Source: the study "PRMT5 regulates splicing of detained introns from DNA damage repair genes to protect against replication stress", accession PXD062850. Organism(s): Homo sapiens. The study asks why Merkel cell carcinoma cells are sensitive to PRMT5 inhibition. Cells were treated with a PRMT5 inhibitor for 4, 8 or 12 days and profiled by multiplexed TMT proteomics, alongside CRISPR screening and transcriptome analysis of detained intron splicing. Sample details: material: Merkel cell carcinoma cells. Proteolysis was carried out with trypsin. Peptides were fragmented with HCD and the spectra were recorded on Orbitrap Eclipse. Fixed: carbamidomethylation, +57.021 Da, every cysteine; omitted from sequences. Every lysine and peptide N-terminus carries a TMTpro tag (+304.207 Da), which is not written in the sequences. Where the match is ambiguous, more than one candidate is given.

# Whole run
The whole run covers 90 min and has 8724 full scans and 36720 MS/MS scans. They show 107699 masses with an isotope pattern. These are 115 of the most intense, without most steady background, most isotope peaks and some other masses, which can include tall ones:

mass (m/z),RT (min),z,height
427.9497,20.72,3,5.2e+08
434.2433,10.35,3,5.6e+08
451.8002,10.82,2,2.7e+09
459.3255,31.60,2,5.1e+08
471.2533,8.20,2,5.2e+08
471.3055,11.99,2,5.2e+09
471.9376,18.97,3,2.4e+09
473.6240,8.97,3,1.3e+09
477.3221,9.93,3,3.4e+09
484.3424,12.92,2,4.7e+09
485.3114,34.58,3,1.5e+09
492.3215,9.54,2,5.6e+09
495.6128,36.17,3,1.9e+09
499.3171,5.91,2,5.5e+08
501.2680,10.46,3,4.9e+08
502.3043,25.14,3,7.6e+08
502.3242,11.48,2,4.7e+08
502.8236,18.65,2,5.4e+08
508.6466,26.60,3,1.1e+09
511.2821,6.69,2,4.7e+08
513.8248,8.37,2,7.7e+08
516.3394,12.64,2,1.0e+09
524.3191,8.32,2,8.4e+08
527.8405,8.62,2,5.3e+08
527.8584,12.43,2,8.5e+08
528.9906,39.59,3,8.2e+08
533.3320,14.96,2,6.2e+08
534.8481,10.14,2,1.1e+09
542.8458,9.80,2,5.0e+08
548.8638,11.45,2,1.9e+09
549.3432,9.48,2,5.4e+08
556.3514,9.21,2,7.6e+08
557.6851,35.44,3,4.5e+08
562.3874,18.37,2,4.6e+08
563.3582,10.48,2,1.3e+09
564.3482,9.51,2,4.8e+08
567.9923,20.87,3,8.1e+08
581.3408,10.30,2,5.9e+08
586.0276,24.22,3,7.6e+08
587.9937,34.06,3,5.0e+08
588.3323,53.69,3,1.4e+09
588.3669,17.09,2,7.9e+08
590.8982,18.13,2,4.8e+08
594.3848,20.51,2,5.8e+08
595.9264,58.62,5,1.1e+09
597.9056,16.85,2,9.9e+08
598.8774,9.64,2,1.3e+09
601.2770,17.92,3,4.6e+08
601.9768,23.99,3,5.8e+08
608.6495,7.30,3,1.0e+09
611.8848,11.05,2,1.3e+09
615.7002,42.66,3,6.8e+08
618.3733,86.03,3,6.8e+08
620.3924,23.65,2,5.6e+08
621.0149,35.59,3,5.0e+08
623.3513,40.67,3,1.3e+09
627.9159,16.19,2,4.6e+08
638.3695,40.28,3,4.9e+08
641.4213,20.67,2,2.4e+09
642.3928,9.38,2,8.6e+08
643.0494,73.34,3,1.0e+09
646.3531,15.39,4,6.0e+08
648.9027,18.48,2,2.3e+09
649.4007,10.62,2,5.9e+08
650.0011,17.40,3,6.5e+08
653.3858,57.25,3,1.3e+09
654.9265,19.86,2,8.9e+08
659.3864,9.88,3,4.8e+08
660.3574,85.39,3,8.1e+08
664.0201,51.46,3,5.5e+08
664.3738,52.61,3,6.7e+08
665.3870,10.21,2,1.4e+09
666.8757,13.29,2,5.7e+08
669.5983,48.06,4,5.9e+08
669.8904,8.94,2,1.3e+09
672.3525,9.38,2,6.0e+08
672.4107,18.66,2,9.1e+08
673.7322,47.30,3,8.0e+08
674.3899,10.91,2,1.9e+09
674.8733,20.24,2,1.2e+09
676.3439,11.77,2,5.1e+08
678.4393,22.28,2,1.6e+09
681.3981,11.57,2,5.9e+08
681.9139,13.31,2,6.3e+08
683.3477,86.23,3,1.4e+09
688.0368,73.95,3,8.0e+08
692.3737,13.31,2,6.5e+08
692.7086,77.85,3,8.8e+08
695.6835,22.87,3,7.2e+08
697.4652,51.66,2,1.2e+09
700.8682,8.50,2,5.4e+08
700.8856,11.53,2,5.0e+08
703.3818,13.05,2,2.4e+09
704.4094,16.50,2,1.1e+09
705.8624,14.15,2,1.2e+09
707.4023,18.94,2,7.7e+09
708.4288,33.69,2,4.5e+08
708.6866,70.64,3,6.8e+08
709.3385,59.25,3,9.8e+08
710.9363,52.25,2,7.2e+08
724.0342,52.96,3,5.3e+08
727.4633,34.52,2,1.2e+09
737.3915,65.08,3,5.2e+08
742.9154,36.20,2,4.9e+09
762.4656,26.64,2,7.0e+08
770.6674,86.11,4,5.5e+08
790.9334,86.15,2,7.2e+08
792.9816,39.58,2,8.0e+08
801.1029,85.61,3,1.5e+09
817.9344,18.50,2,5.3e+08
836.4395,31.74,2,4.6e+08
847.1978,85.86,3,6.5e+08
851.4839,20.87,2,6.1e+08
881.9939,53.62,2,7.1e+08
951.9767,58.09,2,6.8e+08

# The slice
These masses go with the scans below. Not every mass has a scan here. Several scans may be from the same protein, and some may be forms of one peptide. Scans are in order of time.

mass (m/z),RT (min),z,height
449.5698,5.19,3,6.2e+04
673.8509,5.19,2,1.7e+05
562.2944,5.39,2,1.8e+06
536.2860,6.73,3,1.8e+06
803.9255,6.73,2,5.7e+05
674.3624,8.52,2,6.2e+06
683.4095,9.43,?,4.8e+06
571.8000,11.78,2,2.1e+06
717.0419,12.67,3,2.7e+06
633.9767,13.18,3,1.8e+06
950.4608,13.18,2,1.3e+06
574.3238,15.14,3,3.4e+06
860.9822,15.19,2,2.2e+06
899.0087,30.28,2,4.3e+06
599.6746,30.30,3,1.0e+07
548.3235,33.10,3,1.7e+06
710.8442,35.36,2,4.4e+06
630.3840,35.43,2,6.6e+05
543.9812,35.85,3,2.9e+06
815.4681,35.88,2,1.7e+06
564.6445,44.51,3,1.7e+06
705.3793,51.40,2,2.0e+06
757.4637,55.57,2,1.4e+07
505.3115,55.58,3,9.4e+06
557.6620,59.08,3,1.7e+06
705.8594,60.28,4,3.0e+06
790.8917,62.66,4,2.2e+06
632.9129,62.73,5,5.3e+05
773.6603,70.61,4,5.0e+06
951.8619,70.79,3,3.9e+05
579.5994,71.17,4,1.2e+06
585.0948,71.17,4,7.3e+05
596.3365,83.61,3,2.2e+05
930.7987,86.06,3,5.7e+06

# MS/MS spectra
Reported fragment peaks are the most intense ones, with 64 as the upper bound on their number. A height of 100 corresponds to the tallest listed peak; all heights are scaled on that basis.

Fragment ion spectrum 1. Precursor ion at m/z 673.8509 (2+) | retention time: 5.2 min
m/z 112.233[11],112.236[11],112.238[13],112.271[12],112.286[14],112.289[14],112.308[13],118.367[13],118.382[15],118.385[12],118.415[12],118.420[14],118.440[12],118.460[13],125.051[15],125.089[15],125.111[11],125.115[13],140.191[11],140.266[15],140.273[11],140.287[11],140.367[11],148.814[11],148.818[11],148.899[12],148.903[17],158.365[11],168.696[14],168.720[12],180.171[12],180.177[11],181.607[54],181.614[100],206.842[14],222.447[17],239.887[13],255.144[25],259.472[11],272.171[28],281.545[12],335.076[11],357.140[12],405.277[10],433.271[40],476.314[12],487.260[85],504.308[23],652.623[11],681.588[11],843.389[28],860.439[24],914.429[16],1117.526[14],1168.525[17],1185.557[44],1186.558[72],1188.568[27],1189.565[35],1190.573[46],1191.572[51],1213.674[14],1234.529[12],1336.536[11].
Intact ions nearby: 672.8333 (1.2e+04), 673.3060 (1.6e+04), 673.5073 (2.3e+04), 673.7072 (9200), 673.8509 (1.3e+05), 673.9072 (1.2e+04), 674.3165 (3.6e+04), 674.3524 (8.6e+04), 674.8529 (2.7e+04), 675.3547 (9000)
Interpreted peaks: 255.144 is y2-NH3, 272.171 is y2, 357.140 is internal-PGSD, 405.277 is a1, 433.271 is b1, 476.314 is a2, 487.260 is y4, 504.308 is b2, 843.389 is y8, 860.439 is b6, 914.429 is y9
ID: QAPGSDSQPR
How sure: strong
From: Sphingomyelin phosphodiesterase 4 (SMPD4, Q9NXE4)

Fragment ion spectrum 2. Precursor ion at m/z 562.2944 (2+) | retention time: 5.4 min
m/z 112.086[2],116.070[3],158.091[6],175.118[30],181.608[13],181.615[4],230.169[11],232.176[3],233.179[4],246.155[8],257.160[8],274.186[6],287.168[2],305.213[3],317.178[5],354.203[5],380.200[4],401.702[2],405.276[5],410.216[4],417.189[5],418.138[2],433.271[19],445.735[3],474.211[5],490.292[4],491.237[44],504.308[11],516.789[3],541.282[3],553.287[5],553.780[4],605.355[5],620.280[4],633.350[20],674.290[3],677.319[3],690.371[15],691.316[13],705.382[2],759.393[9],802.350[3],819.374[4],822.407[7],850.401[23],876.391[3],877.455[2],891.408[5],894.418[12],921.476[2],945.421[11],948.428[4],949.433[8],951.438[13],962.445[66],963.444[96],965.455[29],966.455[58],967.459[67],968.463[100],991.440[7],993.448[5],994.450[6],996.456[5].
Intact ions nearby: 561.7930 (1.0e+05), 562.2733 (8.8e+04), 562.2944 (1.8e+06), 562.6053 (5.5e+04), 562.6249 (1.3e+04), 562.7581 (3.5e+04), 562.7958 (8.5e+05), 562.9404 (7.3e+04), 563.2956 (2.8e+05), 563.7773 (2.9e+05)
Interpreted peaks: 112.086 is immonium R-NH3, 158.091 is y1-NH3, 175.118 is y1, 257.160 is y2-NH3, 274.186 is y2, 305.213 is whole tag, 405.276 is a1, 417.189 is y3-NH3, 418.138 is internal-AEGC, 433.271 is b1, 474.211 is y4-NH3, 491.237 is y4, 504.308 is b2, 553.287 is precursor-H2O^2, 553.780 is precursor-NH3^2, 605.355 is a3, 620.280 is y5, 633.350 is b3, 674.290 is y6-NH3, 690.371 is b4, 691.316 is y6, 822.407 is a5, 850.401 is b5
ID: QAEGCVR
How sure: very strong
From: Sister chromatid cohesion protein PDS5 homolog B (PDS5B, Q9NTI5)

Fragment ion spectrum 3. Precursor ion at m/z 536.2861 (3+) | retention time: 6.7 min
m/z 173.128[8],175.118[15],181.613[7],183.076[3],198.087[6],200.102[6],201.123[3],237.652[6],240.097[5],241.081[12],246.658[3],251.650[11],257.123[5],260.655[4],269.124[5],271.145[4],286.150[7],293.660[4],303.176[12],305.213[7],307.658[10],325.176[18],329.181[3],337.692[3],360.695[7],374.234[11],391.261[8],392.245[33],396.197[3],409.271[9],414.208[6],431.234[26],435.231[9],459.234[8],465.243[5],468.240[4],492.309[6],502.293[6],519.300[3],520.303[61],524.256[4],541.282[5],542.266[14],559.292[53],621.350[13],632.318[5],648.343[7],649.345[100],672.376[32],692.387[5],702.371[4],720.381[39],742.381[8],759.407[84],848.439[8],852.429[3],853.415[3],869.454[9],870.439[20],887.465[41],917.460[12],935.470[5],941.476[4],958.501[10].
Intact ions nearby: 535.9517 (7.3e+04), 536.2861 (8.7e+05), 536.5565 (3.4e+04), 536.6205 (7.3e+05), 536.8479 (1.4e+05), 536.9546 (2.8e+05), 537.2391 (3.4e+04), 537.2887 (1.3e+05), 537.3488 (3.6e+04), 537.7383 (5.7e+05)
Interpreted peaks: 173.128 is internal-SL-CO, 175.118 is y1, 200.102 is internal-AQ, 201.123 is internal-SL, 257.123 is internal-QQ, 286.150 is y2-NH3, 303.176 is y2, 305.213 is whole tag, 329.181 is internal-QSL, 392.245 is b1, 414.208 is y3-NH3, 431.234 is y3, 435.231 is y7-H2O^2, 492.309 is a2, 502.293 is b2-H2O, 520.303 is b2, 541.282 is y4-H2O, 542.266 is y4-NH3, 559.292 is y4, 621.350 is a3, 632.318 is b3-NH3, 649.345 is b3, 672.376 is y5, 692.387 is a4, 702.371 is b4-H2O, 720.381 is b4, 742.381 is y6-NH3, 759.407 is y6, 848.439 is b5, 869.454 is y7-H2O, 870.439 is y7-NH3, 887.465 is y7, 917.460 is b6-H2O, 935.470 is b6, 941.476 is y8-NH3, 958.501 is y8
ID: SQEAQSLQQQR
How sure: very strong
From: Golgin subfamily A member 2 (GOLGA2, Q08379)

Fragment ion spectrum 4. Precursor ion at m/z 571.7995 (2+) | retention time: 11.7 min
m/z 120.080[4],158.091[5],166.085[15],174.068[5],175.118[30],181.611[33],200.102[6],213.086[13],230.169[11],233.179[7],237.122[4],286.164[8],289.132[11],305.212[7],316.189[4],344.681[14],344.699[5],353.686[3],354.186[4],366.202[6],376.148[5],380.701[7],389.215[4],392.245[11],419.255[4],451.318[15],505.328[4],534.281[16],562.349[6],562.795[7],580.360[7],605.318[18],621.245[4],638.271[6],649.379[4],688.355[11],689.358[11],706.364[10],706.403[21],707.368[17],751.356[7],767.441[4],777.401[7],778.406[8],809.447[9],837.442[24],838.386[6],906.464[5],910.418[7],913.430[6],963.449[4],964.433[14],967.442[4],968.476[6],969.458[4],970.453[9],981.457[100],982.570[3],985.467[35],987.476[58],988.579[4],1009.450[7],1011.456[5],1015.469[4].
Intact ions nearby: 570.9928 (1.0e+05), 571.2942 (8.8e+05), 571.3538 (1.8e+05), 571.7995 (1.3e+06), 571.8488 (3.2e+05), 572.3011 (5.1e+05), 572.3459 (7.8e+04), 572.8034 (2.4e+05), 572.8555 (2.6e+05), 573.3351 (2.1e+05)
Interpreted peaks: 158.091 is y1-NH3, 175.118 is y1, 289.132 is y2-NH3, 305.212 is whole tag, 392.245 is b1, 505.328 is b2, 562.349 is b3, 562.795 is precursor-H2O^2, 621.245 is y6-NH3, 638.271 is y6, 649.379 is b4, 706.403 is b5, 751.356 is y7, 809.447 is a6, 837.442 is b6, 968.476 is b7
ID: SLGSGMMR
How sure: very strong
From: Phosphatidylinositol-3-phosphatase SAC1 (SACM1L, Q9NTJ5)

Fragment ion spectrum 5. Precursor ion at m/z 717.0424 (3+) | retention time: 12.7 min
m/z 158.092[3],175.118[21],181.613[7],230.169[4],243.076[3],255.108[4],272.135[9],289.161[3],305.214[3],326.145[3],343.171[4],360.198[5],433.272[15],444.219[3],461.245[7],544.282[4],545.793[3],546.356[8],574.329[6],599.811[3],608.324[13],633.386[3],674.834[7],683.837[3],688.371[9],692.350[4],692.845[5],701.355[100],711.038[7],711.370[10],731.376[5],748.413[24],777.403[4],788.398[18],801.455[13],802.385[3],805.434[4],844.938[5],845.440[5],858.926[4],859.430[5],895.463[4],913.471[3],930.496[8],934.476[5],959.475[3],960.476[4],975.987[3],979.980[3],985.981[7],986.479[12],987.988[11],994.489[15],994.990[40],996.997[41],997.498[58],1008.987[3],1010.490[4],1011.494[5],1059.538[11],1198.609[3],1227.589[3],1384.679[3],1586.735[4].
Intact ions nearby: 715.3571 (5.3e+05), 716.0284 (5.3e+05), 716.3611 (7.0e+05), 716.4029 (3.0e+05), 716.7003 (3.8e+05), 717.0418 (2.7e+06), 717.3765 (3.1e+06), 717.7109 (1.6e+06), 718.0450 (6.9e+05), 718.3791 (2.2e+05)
Interpreted peaks: 158.092 is y1-NH3, 175.118 is y1, 272.135 is y2-NH3, 289.161 is y2, 305.214 is whole tag, 343.171 is y3-NH3, 360.198 is y3, 433.272 is b1, 444.219 is y4-NH3, 461.245 is y4, 545.793 is b7^2, 546.356 is b2, 574.329 is y5, 599.811 is y10-NH3^2, 608.324 is y10^2, 633.386 is b3, 674.834 is b9^2, 688.371 is y6, 692.350 is y12-H2O^2, 692.845 is y12-NH3^2, 701.355 is y12^2, 711.038 is precursor-H2O^3, 711.370 is precursor-NH3^3, 731.376 is b10^2, 748.413 is b4, 788.398 is b11^2, 801.455 is y7, 802.385 is y14^2, 805.434 is b5, 844.938 is b12^2, 845.440 is b12^2+i, 858.926 is y15^2, 859.430 is y15^2+i, 895.463 is b13^2, 913.471 is y8-NH3, 930.496 is y8, 934.476 is b6, 1059.538 is y9, 1198.609 is y10-NH3, 1384.679 is y12-NH3, 1586.735 is y14-NH3
ID: QISDGEREELNLTANR
How sure: very strong
From: BAG family molecular chaperone regulator 2 (BAG2, O95816)

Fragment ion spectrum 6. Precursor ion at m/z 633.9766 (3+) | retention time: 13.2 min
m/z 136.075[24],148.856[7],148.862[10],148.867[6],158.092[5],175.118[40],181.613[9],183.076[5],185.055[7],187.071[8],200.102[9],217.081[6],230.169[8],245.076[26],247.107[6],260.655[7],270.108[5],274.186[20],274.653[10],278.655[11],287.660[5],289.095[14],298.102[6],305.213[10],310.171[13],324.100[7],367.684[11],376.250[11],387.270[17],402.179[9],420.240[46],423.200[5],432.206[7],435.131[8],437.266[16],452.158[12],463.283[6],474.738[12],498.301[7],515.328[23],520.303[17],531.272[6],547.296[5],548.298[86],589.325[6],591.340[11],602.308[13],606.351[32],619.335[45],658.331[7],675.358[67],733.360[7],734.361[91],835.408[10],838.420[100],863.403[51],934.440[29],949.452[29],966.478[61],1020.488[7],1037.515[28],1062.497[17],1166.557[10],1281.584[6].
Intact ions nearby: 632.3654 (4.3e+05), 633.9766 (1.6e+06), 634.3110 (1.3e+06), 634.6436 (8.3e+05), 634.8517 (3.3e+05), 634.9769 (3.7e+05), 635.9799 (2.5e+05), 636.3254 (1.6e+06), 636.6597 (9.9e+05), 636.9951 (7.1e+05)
Interpreted peaks: 136.075 is immonium Y, 158.092 is y1-NH3, 175.118 is y1, 187.071 is internal-AD, 200.102 is internal-QA, 217.081 is internal-DE-CO, 245.076 is internal-DE, 274.186 is y2, 289.095 is internal-CQ, 305.213 is whole tag, 324.100 is internal-YC, 387.270 is y3, 402.179 is internal-CQL, 420.240 is b1, 452.158 is internal-QYC, 498.301 is y4-NH3, 515.328 is y4, 520.303 is a2, 531.272 is b2-NH3, 548.298 is b2, 591.340 is a3, 602.308 is b3-NH3, 619.335 is b3, 658.331 is y5-NH3, 675.358 is y5, 734.361 is b4, 835.408 is a5, 838.420 is y6, 863.403 is b5, 934.440 is b6, 949.452 is y7-NH3, 966.478 is y7, 1020.488 is y8-NH3, 1037.515 is y8, 1062.497 is b7, 1166.557 is y9, 1281.584 is y10
ID: DQADEAQYCQLVR
How sure: very strong
From: Branched-chain alpha-ketoacid dehydrogenase kinase (BCKDK, O14874)

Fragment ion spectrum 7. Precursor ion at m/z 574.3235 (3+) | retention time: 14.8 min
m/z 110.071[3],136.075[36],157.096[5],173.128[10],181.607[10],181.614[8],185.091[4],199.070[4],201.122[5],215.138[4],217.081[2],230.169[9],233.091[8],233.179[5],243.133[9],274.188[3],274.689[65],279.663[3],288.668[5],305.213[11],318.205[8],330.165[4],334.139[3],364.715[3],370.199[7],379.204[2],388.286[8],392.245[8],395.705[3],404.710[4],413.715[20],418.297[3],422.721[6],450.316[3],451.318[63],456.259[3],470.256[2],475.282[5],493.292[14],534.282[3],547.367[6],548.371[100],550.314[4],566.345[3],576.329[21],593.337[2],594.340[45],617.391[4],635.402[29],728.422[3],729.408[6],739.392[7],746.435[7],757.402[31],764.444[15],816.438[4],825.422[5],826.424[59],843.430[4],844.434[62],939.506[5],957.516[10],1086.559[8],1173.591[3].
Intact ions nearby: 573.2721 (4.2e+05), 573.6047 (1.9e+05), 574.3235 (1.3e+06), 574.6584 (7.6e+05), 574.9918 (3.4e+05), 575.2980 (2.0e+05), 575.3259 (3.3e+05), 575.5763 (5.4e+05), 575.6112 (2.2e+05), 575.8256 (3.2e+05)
Interpreted peaks: 136.075 is immonium Y, 157.096 is internal-SP-CO, 173.128 is internal-SL-CO, 185.091 is internal-SP, 199.070 is internal-ES-H2O, 201.122 is internal-SL, 215.138 is internal-LE-CO, 217.081 is internal-ES, 243.133 is internal-LE, 274.689 is y2^2, 305.213 is whole tag, 318.205 is y3^2, 330.165 is internal-SLE, 392.245 is b1, 451.318 is y1, 475.282 is b2-H2O, 493.292 is b2, 548.371 is y2, 566.345 is a3, 576.329 is b3-H2O, 594.340 is b3, 617.391 is y3-H2O, 635.402 is y3, 729.408 is a4, 739.392 is b4-H2O, 746.435 is y4-H2O, 757.402 is b4, 764.444 is y4, 816.438 is a5, 826.424 is b5-H2O, 844.434 is b5, 939.506 is b6-H2O, 957.516 is b6, 1086.559 is b7, 1173.591 is b8
ID: STTYSLESPK
How sure: very strong
From: Sister chromatid cohesion protein PDS5 homolog B (PDS5B, Q9NTI5)

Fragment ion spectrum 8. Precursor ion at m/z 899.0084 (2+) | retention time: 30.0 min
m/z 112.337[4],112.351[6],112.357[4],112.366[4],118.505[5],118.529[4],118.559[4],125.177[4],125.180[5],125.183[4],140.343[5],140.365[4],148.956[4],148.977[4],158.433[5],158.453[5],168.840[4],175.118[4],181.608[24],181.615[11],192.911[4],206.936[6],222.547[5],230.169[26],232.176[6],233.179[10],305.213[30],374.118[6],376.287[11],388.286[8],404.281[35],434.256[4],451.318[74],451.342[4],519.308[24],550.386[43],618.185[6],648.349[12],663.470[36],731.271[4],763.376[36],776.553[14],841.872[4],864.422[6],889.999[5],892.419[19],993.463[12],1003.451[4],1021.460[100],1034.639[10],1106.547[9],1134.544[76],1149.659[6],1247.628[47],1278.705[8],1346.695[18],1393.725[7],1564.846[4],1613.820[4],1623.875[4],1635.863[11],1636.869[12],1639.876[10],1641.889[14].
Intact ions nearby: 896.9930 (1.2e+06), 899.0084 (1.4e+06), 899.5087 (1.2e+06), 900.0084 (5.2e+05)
Interpreted peaks: 305.213 is whole tag, 374.118 is internal-EDE, 376.287 is a1, 404.281 is b1, 451.318 is y1, 519.308 is b2, 550.386 is y2, 648.349 is b3, 663.470 is y3, 763.376 is b4, 776.553 is y4, 864.422 is a5, 889.999 is precursor-H2O^2, 892.419 is b5, 993.463 is a6, 1003.451 is b6-H2O, 1021.460 is b6, 1034.639 is y6, 1106.547 is a7, 1134.544 is b7, 1149.659 is y7, 1247.628 is b8, 1278.705 is y8, 1346.695 is b9, 1393.725 is y9
ID: VDEDEEIIVK
How sure: very strong
From: Vacuolar fusion protein CCZ1 homolog (CCZ1, P86791)

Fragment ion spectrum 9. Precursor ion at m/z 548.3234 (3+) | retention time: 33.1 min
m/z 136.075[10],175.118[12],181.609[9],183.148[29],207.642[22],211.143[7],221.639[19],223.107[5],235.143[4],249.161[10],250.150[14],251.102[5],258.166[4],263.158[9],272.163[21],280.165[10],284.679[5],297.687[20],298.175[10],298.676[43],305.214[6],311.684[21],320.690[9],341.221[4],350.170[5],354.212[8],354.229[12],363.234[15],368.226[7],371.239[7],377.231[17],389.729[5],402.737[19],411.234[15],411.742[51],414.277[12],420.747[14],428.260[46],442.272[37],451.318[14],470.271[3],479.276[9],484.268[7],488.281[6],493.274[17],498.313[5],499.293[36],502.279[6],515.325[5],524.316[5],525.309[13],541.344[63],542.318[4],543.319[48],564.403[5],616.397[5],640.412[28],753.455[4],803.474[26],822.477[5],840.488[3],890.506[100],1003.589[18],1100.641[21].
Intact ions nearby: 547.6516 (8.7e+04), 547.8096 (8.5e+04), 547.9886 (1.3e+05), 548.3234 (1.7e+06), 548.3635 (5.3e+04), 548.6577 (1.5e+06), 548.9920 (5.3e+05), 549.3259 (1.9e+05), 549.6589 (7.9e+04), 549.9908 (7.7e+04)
Interpreted peaks: 136.075 is immonium Y, 175.118 is y1, 183.148 is internal-PI-CO, 211.143 is internal-PI, 221.639 is b1^2, 223.107 is internal-SY-CO, 251.102 is internal-SY, 263.158 is b2-H2O^2, 272.163 is b2^2, 280.165 is internal-PIS-H2O, 298.175 is internal-PIS, 305.214 is whole tag, 311.684 is b3-H2O^2, 320.690 is b3^2, 350.170 is internal-SYV, 354.212 is y3-NH3, 368.226 is b4-H2O^2, 371.239 is y3, 377.231 is b4^2, 411.234 is y4-NH3, 411.742 is b5-H2O^2, 414.277 is a1, 420.747 is b5^2, 428.260 is y4, 442.272 is b1, 493.274 is b6-H2O^2, 502.279 is b6^2, 515.325 is a2, 524.316 is y5-NH3, 525.309 is b2-H2O, 541.344 is y5, 542.318 is precursor-H2O^3, 543.319 is b2, 640.412 is y6, 753.455 is b4, 803.474 is y7, 822.477 is b5-H2O, 840.488 is b5, 890.506 is y8, 1003.589 is y9, 1100.641 is y10
ID: HTPISYVLGPVR
How sure: very strong
From: Anoctamin-5 (ANO5, Q75V66)

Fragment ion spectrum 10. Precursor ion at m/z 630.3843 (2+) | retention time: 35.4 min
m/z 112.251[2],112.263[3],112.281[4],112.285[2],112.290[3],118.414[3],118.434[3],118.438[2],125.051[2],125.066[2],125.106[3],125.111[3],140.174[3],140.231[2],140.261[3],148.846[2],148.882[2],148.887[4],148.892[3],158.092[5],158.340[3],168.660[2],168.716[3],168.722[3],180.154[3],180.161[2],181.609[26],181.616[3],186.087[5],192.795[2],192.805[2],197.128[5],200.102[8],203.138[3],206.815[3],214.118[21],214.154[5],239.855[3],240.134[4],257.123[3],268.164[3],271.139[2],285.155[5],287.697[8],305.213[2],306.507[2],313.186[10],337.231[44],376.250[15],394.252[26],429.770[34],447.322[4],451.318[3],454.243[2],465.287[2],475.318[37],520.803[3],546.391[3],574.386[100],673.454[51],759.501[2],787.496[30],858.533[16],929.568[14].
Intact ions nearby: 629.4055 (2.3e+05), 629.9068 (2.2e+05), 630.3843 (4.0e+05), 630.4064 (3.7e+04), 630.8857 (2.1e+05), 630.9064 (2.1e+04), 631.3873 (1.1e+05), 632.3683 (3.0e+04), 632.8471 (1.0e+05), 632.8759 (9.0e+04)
Interpreted peaks: 158.092 is internal-NA-CO, 186.087 is internal-NA, 200.102 is internal-AQ, 203.138 is y2, 214.118 is internal-VN, 257.123 is internal-NAA, 271.139 is internal-AAQ, 285.155 is internal-VNA, 305.213 is whole tag, 313.186 is y3-H2O, 376.250 is b1, 447.322 is a2, 475.318 is b2, 546.391 is a3, 574.386 is b3, 673.454 is b4, 759.501 is a5, 787.496 is b5, 858.533 is b6, 929.568 is b7
ID: AVVVNAAQLA
How sure: very strong
From: Mitochondrial 2-oxoglutarate/malate carrier protein (SLC25A11, Q02978)

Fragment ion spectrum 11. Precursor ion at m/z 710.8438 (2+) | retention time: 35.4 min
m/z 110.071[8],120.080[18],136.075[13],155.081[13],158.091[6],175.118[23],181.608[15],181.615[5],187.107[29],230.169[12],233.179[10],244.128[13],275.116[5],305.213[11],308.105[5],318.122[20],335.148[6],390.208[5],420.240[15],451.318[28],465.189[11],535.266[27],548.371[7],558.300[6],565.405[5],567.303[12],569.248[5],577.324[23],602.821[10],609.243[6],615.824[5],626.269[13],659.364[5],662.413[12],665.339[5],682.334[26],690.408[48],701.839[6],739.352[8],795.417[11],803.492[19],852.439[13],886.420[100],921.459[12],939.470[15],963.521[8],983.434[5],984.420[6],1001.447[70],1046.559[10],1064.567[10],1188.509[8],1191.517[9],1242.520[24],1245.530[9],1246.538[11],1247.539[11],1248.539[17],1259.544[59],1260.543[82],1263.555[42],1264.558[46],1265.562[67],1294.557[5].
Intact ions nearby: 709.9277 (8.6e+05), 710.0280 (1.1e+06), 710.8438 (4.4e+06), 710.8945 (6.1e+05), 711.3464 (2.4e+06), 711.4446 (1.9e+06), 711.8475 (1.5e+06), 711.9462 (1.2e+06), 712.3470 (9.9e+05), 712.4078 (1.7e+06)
Interpreted peaks: 120.080 is immonium F, 158.091 is y1-NH3, 175.118 is y1, 305.213 is whole tag, 318.122 is y2-NH3, 335.148 is y2, 420.240 is b1, 465.189 is y3-NH3, 535.266 is b2, 569.248 is y4, 609.243 is y5-NH3, 626.269 is y5, 682.334 is b3, 701.839 is precursor-H2O^2, 739.352 is y6, 795.417 is b4, 852.439 is b5, 886.420 is y7, 921.459 is b6-H2O, 939.470 is b6, 983.434 is y8-H2O, 984.420 is y8-NH3, 1001.447 is y8
ID: DDFLGSFCR
How sure: very strong
From: Sphingomyelin phosphodiesterase 4 (SMPD4, Q9NXE4)

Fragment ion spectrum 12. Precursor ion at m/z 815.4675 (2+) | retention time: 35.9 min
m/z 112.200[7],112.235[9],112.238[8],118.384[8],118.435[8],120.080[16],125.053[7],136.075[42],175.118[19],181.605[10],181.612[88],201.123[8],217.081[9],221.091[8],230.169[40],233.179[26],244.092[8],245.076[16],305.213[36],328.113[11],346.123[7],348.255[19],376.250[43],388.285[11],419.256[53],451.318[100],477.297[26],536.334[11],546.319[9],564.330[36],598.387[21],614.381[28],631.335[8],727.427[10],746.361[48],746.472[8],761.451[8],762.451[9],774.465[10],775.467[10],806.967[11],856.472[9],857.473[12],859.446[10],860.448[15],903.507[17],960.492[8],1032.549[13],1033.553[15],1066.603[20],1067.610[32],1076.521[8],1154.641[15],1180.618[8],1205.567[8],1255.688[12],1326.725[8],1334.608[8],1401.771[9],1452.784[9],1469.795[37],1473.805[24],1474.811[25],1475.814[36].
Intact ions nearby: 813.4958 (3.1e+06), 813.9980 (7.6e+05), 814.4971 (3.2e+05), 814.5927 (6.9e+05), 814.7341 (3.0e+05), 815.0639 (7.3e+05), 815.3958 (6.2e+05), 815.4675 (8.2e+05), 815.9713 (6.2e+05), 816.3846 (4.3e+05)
Interpreted peaks: 120.080 is immonium F, 305.213 is whole tag, 348.255 is a1, 376.250 is b1, 451.318 is y1, 477.297 is b2, 536.334 is a3, 546.319 is b3-H2O, 564.330 is b3, 598.387 is y2, 727.427 is y3, 746.472 is a5, 774.465 is b5, 856.472 is y4, 903.507 is b6, 1032.549 is b7, 1033.553 is b7+i, 1066.603 is y6
ID: ATSPLEEFK
How sure: very strong
From: Sphingomyelin phosphodiesterase 4 (SMPD4, Q9NXE4)

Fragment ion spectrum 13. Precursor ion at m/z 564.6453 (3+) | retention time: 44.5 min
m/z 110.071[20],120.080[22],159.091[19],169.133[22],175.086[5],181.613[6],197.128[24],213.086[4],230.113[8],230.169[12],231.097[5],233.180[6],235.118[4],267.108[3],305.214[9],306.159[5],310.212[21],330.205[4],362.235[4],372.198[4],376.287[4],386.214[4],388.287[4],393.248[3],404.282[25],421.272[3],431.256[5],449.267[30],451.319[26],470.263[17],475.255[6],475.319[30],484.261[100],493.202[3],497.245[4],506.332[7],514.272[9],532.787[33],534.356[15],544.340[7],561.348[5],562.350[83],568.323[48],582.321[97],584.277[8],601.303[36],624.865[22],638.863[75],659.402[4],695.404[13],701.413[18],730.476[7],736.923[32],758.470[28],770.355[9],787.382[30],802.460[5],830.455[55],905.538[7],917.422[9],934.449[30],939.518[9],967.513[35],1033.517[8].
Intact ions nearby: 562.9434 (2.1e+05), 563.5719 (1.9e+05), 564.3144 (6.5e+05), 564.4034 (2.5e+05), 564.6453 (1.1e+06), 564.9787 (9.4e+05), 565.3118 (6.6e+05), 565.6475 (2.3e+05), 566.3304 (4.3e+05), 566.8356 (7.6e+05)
Interpreted peaks: 120.080 is immonium F, 159.091 is immonium W, 213.086 is y2-NH3, 230.113 is y2, 305.214 is whole tag, 310.212 is internal-IPV, 362.235 is b1, 372.198 is internal-SQR, 386.214 is y3, 421.272 is a2, 431.256 is b2-H2O, 449.267 is b2, 497.245 is y4-NH3, 514.272 is y4, 534.356 is a3, 544.340 is b3-H2O, 562.350 is b3, 584.277 is y5-NH3, 601.303 is y5, 659.402 is b4, 730.476 is a5, 758.470 is b5, 770.355 is y6-NH3, 787.382 is y6, 905.538 is b6, 917.422 is y7-NH3, 934.449 is y7, 1033.517 is y8
ID: GSIPVFWSQRPN
How sure: very strong
From: Phosphatidylinositol-3-phosphatase SAC1 (SACM1L, Q9NTJ5)

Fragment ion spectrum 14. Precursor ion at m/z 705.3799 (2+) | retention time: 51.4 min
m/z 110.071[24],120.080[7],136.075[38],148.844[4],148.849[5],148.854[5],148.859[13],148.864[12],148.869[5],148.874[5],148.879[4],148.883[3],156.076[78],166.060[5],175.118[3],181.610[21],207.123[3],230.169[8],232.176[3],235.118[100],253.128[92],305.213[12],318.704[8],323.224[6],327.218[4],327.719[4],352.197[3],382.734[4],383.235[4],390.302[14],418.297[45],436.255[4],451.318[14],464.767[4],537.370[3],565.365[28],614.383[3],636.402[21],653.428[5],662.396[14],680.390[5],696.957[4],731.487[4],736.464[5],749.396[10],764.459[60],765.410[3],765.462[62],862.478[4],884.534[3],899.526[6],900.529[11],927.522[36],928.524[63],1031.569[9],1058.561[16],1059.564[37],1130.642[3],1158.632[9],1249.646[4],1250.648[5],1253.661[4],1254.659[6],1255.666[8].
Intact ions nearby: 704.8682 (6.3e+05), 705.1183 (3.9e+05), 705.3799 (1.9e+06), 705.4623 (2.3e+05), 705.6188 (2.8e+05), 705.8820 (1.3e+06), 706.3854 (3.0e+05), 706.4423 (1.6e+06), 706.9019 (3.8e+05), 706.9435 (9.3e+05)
Interpreted peaks: 110.071 is immonium H, 120.080 is immonium F, 136.075 is immonium Y, 156.076 is y1, 235.118 is y2-H2O, 253.128 is y2, 305.213 is whole tag, 352.197 is y3, 390.302 is a1, 418.297 is b1, 537.370 is a2, 565.365 is b2, 636.402 is b3, 736.464 is a4, 764.459 is b4, 899.526 is a5, 927.522 is b5, 1058.561 is b6
ID: IFAQYMVPH
How sure: very strong
From: Sister chromatid cohesion protein PDS5 homolog B (PDS5B, Q9NTI5)

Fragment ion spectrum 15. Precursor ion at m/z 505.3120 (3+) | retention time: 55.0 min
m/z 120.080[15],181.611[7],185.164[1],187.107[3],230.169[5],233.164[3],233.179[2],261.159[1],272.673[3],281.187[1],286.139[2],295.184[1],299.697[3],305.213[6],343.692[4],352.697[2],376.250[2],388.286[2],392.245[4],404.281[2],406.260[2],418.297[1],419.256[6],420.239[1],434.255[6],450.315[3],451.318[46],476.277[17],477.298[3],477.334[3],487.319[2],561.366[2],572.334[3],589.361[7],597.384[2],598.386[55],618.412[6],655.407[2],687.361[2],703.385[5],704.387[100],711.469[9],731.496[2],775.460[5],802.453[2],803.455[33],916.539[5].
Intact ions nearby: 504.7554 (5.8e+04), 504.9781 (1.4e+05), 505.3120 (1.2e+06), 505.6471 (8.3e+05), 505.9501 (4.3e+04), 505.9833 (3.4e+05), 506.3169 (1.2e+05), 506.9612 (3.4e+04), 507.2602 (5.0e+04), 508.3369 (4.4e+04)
Interpreted peaks: 120.080 is immonium F, 233.164 is internal-LF-CO, 261.159 is internal-LF, 286.139 is internal-GLD, 299.697 is y2^2, 305.213 is whole tag, 419.256 is b1, 451.318 is y1, 476.277 is b2, 561.366 is a3, 572.334 is b3-NH3, 589.361 is b3, 598.386 is y2, 687.361 is b4-NH3, 704.387 is b4, 711.469 is y3, 775.460 is a5, 803.455 is b5, 916.539 is b6
ID: NGLDVLFK
How sure: very strong
From: Mitochondrial 2-oxoglutarate/malate carrier protein (SLC25A11, Q02978)

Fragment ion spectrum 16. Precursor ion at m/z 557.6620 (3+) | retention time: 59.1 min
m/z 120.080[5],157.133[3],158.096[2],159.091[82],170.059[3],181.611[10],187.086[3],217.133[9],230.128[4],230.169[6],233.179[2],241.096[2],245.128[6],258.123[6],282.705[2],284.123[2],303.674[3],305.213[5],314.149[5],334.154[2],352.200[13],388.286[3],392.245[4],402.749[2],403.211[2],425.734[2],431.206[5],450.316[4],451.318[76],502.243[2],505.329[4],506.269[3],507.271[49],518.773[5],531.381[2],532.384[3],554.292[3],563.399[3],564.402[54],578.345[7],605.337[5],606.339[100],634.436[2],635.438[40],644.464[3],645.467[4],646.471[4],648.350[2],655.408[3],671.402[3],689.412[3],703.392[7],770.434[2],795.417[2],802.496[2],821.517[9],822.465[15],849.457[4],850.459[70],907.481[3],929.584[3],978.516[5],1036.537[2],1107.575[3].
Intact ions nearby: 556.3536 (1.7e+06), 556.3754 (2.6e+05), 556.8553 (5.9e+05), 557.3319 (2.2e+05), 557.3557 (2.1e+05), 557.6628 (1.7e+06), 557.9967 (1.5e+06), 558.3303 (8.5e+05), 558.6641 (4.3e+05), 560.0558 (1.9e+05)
Interpreted peaks: 120.080 is immonium F, 159.091 is immonium W, 217.133 is internal-PF-CO, 230.128 is internal-WA-CO, 245.128 is internal-PF, 258.123 is internal-WA, 282.705 is y2^2, 305.213 is whole tag, 334.154 is internal-FW, 392.245 is b1, 402.749 is y4-NH3^2, 431.206 is internal-PFW, 451.318 is y1, 502.243 is internal-PFWA, 507.271 is b2, 564.402 is y2, 578.345 is a3, 606.339 is b3, 635.438 is y3, 703.392 is b4, 821.517 is y4, 822.465 is a5, 850.459 is b5, 1036.537 is b6, 1107.575 is b7
ID: SDVPFWAIK
How sure: very strong
From: Cathepsin F (CTSF, Q9UBX1)

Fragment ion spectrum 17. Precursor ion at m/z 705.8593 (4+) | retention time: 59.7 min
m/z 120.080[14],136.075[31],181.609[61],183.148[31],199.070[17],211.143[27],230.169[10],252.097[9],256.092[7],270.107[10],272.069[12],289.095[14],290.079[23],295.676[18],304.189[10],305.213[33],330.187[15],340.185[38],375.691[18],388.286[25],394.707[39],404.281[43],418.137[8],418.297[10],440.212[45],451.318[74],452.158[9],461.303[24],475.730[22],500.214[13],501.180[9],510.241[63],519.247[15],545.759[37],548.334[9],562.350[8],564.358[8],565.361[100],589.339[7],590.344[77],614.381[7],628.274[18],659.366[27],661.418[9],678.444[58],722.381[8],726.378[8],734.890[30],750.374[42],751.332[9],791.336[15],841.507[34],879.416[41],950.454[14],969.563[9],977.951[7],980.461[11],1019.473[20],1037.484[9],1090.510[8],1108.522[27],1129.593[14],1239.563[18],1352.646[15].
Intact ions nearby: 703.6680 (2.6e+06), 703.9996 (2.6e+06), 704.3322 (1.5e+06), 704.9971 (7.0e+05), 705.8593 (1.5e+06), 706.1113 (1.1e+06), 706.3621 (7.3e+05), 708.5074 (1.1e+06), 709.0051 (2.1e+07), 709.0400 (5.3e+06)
Interpreted peaks: 136.075 is immonium Y, 183.148 is internal-LP-CO, 211.143 is internal-LP, 272.069 is internal-EC-H2O, 289.095 is internal-CQ, 290.079 is internal-EC, 305.213 is whole tag, 340.185 is internal-PLE, 404.281 is b1, 418.137 is internal-ECQ, 451.318 is y1, 452.158 is internal-CQY, 461.303 is b2, 500.214 is internal-PLEC, 548.334 is y2-NH3, 562.350 is a3, 565.361 is y2, 590.344 is b3, 628.274 is internal-PLECQ, 661.418 is y3-NH3, 678.444 is y3, 722.381 is a4, 726.378 is y9-NH3^2, 734.890 is y9^2, 750.374 is b4, 791.336 is internal-PLECQY, 841.507 is y4, 879.416 is b5, 950.454 is b6, 969.563 is y5, 1019.473 is b7-H2O, 1037.484 is b7, 1090.510 is b8-H2O, 1108.522 is b8, 1129.593 is y6, 1239.563 is b9, 1352.646 is b10
ID: VGECEASAMLPLECQYLNK
How sure: very strong
From: Negative elongation factor A (NELFA, Q9H3P2)

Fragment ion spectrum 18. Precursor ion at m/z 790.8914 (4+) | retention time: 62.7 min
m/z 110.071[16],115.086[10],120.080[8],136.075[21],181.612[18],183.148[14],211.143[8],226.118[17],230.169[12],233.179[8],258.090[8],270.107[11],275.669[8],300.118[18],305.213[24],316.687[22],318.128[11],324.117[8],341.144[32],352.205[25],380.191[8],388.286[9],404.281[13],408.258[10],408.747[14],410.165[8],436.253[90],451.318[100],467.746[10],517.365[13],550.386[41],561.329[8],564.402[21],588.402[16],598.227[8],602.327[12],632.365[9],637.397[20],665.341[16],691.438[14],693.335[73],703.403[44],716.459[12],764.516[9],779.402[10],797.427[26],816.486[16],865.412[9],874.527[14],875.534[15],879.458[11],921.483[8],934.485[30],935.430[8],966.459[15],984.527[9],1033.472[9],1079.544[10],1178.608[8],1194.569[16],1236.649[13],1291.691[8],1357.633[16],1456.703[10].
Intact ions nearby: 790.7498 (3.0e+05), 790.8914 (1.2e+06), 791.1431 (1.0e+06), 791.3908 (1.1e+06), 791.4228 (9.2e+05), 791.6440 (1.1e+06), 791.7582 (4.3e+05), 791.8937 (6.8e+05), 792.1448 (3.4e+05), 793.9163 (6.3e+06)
Interpreted peaks: 110.071 is immonium H, 183.148 is internal-PI-CO, 211.143 is internal-PI, 226.118 is internal-PQ, 258.090 is internal-PC, 305.213 is whole tag, 341.144 is internal-PQD, 380.191 is internal-LHE, 408.258 is a1, 436.253 is b1, 451.318 is y1, 467.746 is y4^2, 598.227 is internal-PCPQD, 637.397 is y2, 665.341 is a3, 693.335 is b3, 779.402 is y9^2, 797.427 is y3, 879.458 is y11^2, 934.485 is y4, 935.430 is b13^2, 984.527 is y13^2, 1033.472 is b6, 1178.608 is y6, 1291.691 is y7
ID: MPCPQDCPISLHELMIHCWK
How sure: very strong
From: Tyrosine-protein kinase Fyn (FYN, P06241)

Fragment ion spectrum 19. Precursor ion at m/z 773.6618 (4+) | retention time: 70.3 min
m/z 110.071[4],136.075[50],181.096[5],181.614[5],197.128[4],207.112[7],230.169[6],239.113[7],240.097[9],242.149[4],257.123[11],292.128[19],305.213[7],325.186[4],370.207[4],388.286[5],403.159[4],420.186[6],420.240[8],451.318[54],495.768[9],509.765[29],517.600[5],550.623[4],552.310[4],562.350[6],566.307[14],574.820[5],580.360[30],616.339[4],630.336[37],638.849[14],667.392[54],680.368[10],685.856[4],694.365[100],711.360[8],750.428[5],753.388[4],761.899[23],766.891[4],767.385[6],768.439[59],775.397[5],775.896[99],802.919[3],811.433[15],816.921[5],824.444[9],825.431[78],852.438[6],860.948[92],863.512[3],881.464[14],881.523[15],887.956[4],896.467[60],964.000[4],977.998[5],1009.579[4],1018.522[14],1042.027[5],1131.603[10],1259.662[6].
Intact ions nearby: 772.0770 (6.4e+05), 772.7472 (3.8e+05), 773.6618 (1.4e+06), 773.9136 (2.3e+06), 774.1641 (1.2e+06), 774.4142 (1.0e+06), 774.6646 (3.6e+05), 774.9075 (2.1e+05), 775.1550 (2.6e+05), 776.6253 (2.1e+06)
Interpreted peaks: 110.071 is immonium H, 136.075 is immonium Y, 242.149 is internal-LQ, 257.123 is internal-QQ, 292.128 is internal-QY, 305.213 is whole tag, 370.207 is internal-LQQ, 420.186 is internal-QQY, 420.240 is b1, 451.318 is y1, 509.765 is b6^2, 562.350 is y2-H2O, 566.307 is b7^2, 580.360 is y2, 630.336 is b8^2, 667.392 is y3, 685.856 is b9-NH3^2, 694.365 is b9^2, 711.360 is b3, 750.428 is y4-H2O, 766.891 is b10-H2O^2, 767.385 is b10-NH3^2, 768.439 is y4, 775.896 is b10^2, 816.921 is b11-NH3^2, 824.444 is b4, 825.431 is b11^2, 852.438 is b12-NH3^2, 860.948 is b12^2, 863.512 is y5-H2O, 881.464 is b5, 881.523 is y5, 887.956 is b13-NH3^2, 896.467 is b13^2, 977.998 is b14^2, 1009.579 is y6, 1018.522 is b6, 1042.027 is b15^2, 1131.603 is b7, 1259.662 is b8
ID: DQYLGHLQQYVAAYQQLTSEK
How sure: very strong
From: Golgin subfamily A member 2 (GOLGA2, Q08379)

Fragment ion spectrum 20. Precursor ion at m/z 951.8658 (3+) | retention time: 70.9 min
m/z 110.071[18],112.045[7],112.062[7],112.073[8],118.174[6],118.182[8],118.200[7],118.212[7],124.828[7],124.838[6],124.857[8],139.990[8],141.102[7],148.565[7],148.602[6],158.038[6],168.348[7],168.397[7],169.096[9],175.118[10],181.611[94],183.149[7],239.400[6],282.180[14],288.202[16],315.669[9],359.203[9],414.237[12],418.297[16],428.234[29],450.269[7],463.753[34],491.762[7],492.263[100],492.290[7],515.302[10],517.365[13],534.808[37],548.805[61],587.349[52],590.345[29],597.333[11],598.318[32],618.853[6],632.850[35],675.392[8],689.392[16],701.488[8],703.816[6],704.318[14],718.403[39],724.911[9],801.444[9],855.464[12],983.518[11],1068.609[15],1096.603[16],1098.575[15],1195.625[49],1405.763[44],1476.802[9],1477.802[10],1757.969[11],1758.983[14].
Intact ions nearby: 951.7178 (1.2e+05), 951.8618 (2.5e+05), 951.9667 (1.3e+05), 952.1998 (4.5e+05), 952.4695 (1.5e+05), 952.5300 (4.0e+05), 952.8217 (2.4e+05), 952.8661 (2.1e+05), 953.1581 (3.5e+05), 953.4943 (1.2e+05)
Interpreted peaks: 110.071 is immonium H, 141.102 is internal-PA-CO, 169.096 is internal-PA, 175.118 is y1, 282.180 is internal-LPA, 288.202 is y2, 418.297 is b1, 428.234 is b5^2, 450.269 is internal-PALAP, 463.753 is b6^2, 492.263 is b7^2, 548.805 is b8^2, 587.349 is y5, 590.345 is b3, 597.333 is b9^2, 598.318 is y11^2, 632.850 is b10^2, 689.392 is b11^2, 718.403 is b4, 724.911 is b12^2, 801.444 is y7, 855.464 is b5, 983.518 is b7, 1068.609 is a8, 1096.603 is b8, 1098.575 is y10, 1195.625 is y11, 1405.763 is y13, 1476.802 is y14, 1477.802 is y14+i, 1757.969 is y17, 1758.983 is y17+i
ID: LGDQHAGLPALAPIPPAEVDGLEIR
How sure: very strong
From: Thrombospondin-3 (THBS3, P49746)

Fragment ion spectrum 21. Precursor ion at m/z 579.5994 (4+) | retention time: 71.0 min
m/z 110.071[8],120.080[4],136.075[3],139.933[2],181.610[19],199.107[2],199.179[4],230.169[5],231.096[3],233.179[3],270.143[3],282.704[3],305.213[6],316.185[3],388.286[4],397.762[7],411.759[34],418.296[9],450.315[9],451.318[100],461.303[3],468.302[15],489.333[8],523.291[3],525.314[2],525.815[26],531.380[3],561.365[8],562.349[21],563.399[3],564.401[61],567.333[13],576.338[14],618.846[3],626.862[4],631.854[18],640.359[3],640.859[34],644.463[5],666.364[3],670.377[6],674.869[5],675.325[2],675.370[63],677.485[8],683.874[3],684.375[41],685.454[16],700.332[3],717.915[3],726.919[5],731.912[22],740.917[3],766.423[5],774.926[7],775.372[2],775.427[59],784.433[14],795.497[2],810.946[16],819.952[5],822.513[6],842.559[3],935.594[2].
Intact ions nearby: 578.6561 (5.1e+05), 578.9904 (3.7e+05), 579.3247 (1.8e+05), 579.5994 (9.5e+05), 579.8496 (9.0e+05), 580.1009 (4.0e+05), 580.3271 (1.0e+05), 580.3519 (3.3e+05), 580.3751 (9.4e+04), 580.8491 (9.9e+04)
Interpreted peaks: 110.071 is immonium H, 231.096 is internal-TE, 282.704 is y2^2, 305.213 is whole tag, 411.759 is b5^2, 418.296 is b1, 451.318 is y1, 468.302 is b6^2, 489.333 is b2, 525.815 is b7^2, 564.401 is y2, 567.333 is b8-H2O^2, 576.338 is b8^2, 631.854 is b9-H2O^2, 640.859 is b9^2, 675.370 is b10-H2O^2, 677.485 is y3, 684.375 is b10^2, 685.454 is b4, 731.912 is b11-H2O^2, 740.917 is b11^2, 775.427 is b12-H2O^2, 784.433 is b12^2, 810.946 is b13-H2O^2, 819.952 is b13^2, 822.513 is b5, 935.594 is b6
ID: IAPVHIDTESISALIK
How sure: very strong
From: Sister chromatid cohesion protein PDS5 homolog B (PDS5B, Q9NTI5)

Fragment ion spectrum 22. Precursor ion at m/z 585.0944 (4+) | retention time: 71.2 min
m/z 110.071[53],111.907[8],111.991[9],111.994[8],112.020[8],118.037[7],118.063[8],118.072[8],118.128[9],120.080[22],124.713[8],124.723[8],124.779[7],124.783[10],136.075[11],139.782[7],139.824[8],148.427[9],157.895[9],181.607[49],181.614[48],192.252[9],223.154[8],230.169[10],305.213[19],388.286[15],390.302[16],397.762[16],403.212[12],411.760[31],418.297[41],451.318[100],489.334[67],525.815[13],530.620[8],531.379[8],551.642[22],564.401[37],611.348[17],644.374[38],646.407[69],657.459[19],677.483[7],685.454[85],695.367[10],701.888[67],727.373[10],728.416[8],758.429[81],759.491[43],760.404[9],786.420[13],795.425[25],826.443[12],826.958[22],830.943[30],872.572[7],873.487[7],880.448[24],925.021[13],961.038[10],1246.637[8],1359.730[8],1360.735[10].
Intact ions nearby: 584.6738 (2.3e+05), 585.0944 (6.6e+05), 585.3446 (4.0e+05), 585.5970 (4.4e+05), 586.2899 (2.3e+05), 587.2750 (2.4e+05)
Against scan 21, the neutral mass is about 21.98 Da heavier. Recurring here: scan 21's b1, b2, b4, b5^2, b7^2, y1, y2 and y3. Shifted by that mass, divided by the ion's charge: that scan's b10^2 to 695.367, b12^2 to 795.425, b13^2 to 830.943.
Interpreted peaks: 110.071 is immonium H, 305.213 is whole tag, 390.302 is a1, 411.760 is b5^2, 418.297 is b1, 451.318 is y1, 489.334 is b2, 525.815 is b7^2, 551.642 is y12^3, 564.401 is y2, 644.374 is y9^2, 657.459 is a4, 677.483 is y3, 685.454 is b4, 695.367 is b10^2, 701.888 is y10^2, 758.429 is y11^2, 786.420 is b12-H2O^2, 795.425 is b12^2, 826.958 is y12^2, 830.943 is b13^2, 925.021 is y14^2
ID: IAPVHIDTESISALIK with a sodium ion in place of a proton (+21.982 Da); the site is not settled
How sure: strong
From: Sister chromatid cohesion protein PDS5 homolog B (PDS5B, Q9NTI5)

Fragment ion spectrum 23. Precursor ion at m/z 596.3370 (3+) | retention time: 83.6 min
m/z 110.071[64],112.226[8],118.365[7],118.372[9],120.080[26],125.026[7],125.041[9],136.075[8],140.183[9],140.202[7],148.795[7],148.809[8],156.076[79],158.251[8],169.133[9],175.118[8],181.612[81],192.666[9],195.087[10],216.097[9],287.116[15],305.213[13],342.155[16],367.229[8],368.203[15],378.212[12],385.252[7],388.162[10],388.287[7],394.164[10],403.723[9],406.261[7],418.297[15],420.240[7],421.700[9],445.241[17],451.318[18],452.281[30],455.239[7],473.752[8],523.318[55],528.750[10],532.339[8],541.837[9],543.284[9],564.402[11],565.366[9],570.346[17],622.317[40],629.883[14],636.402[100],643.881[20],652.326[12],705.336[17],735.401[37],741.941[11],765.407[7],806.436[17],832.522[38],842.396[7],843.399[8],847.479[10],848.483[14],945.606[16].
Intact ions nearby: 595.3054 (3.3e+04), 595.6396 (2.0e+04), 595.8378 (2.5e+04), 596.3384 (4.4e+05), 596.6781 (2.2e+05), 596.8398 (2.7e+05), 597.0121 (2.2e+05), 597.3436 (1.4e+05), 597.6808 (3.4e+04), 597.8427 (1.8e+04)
Interpreted peaks: 110.071 is immonium H, 120.080 is immonium F, 156.076 is y1, 195.087 is internal-HG, 287.116 is y2, 305.213 is whole tag, 342.155 is internal-HGF, 388.162 is y3, 421.700 is y7^2, 452.281 is b1, 455.239 is internal-LHGF, 523.318 is b2, 541.837 is b7^2, 570.346 is b8^2, 636.402 is b3, 643.881 is b9^2, 705.336 is y6, 741.941 is b11-H2O^2, 832.522 is b5, 842.396 is y7, 843.399 is y7+i, 945.606 is b6
ID: FALPVLHGFITMH
How sure: very strong
From: Phosphatidylinositol-3-phosphatase SAC1 (SACM1L, Q9NTJ5)

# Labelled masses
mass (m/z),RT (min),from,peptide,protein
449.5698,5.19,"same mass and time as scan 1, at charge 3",QAPGSDSQPR,SMPD4
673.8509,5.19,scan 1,QAPGSDSQPR,SMPD4
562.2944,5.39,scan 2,QAEGCVR,PDS5B
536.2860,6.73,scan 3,SQEAQSLQQQR,GOLGA2
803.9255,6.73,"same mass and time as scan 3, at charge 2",SQEAQSLQQQR,GOLGA2
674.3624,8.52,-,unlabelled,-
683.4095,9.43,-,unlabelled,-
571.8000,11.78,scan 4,SLGSGMMR,SACM1L
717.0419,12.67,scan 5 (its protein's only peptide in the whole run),QISDGEREELNLTANR,BAG2 (rests on one peptide)
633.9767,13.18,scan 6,DQADEAQYCQLVR,BCKDK
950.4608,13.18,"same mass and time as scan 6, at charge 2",DQADEAQYCQLVR,BCKDK
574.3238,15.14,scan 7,STTYSLESPK,PDS5B
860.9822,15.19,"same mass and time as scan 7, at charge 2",STTYSLESPK,PDS5B
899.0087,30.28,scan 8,VDEDEEIIVK,CCZ1
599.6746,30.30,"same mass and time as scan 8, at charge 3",VDEDEEIIVK,CCZ1
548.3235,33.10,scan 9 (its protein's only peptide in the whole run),HTPISYVLGPVR,ANO5 (rests on one peptide)
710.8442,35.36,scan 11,DDFLGSFCR,SMPD4
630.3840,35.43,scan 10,AVVVNAAQLA,SLC25A11
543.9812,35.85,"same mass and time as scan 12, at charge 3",ATSPLEEFK,SMPD4
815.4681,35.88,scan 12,ATSPLEEFK,SMPD4
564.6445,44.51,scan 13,GSIPVFWSQRPN,SACM1L
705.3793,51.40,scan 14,IFAQYMVPH,PDS5B
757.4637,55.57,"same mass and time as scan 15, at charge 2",NGLDVLFK,SLC25A11
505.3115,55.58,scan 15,NGLDVLFK,SLC25A11
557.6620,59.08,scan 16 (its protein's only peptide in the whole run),SDVPFWAIK,CTSF (rests on one peptide)
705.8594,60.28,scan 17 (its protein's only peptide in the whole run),VGECEASAMLPLECQYLNK,NELFA (rests on one peptide)
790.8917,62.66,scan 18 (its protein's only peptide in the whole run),MPCPQDCPISLHELMIHCWK,FYN (rests on one peptide)
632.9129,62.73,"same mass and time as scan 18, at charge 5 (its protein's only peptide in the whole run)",MPCPQDCPISLHELMIHCWK,FYN (rests on one peptide)
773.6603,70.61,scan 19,DQYLGHLQQYVAAYQQLTSEK,GOLGA2
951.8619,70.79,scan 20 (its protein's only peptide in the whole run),LGDQHAGLPALAPIPPAEVDGLEIR,THBS3 (rests on one peptide)
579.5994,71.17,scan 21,IAPVHIDTESISALIK,PDS5B
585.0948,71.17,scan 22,"IAPVHIDTESISALIK and a sodium ion in place of a proton (+21.982 Da), position not fixed by the fragments",PDS5B
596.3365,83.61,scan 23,FALPVLHGFITMH,SACM1L
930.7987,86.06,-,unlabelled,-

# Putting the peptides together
- Scans 1, 11 and 12: 3 peptides of Sphingomyelin phosphodiesterase 4 (SMPD4, Q9NXE4). These scans cover residues 396-404, 454-463 and 769-777 of its 866 residues.
- Scans 2, 7, 14, 21 and 22: 4 peptides of Sister chromatid cohesion protein PDS5 homolog B (PDS5B, Q9NTI5). These scans cover residues 458-466, 575-581, 608-623 and 1080-1089 of its 1447 residues.
- Scans 3 and 19: 2 peptides of Golgin subfamily A member 2 (GOLGA2, Q08379). These scans cover residues 602-633 of its 1002 residues.
- Scans 4, 13 and 23: 3 peptides of Phosphatidylinositol-3-phosphatase SAC1 (SACM1L, Q9NTJ5). These scans cover residues 185-197, 258-269 and 327-334 of its 587 residues.
- Scans 10 and 15: 2 peptides of Mitochondrial 2-oxoglutarate/malate carrier protein (SLC25A11, Q02978). These scans cover residues 191-200 and 261-268 of its 314 residues.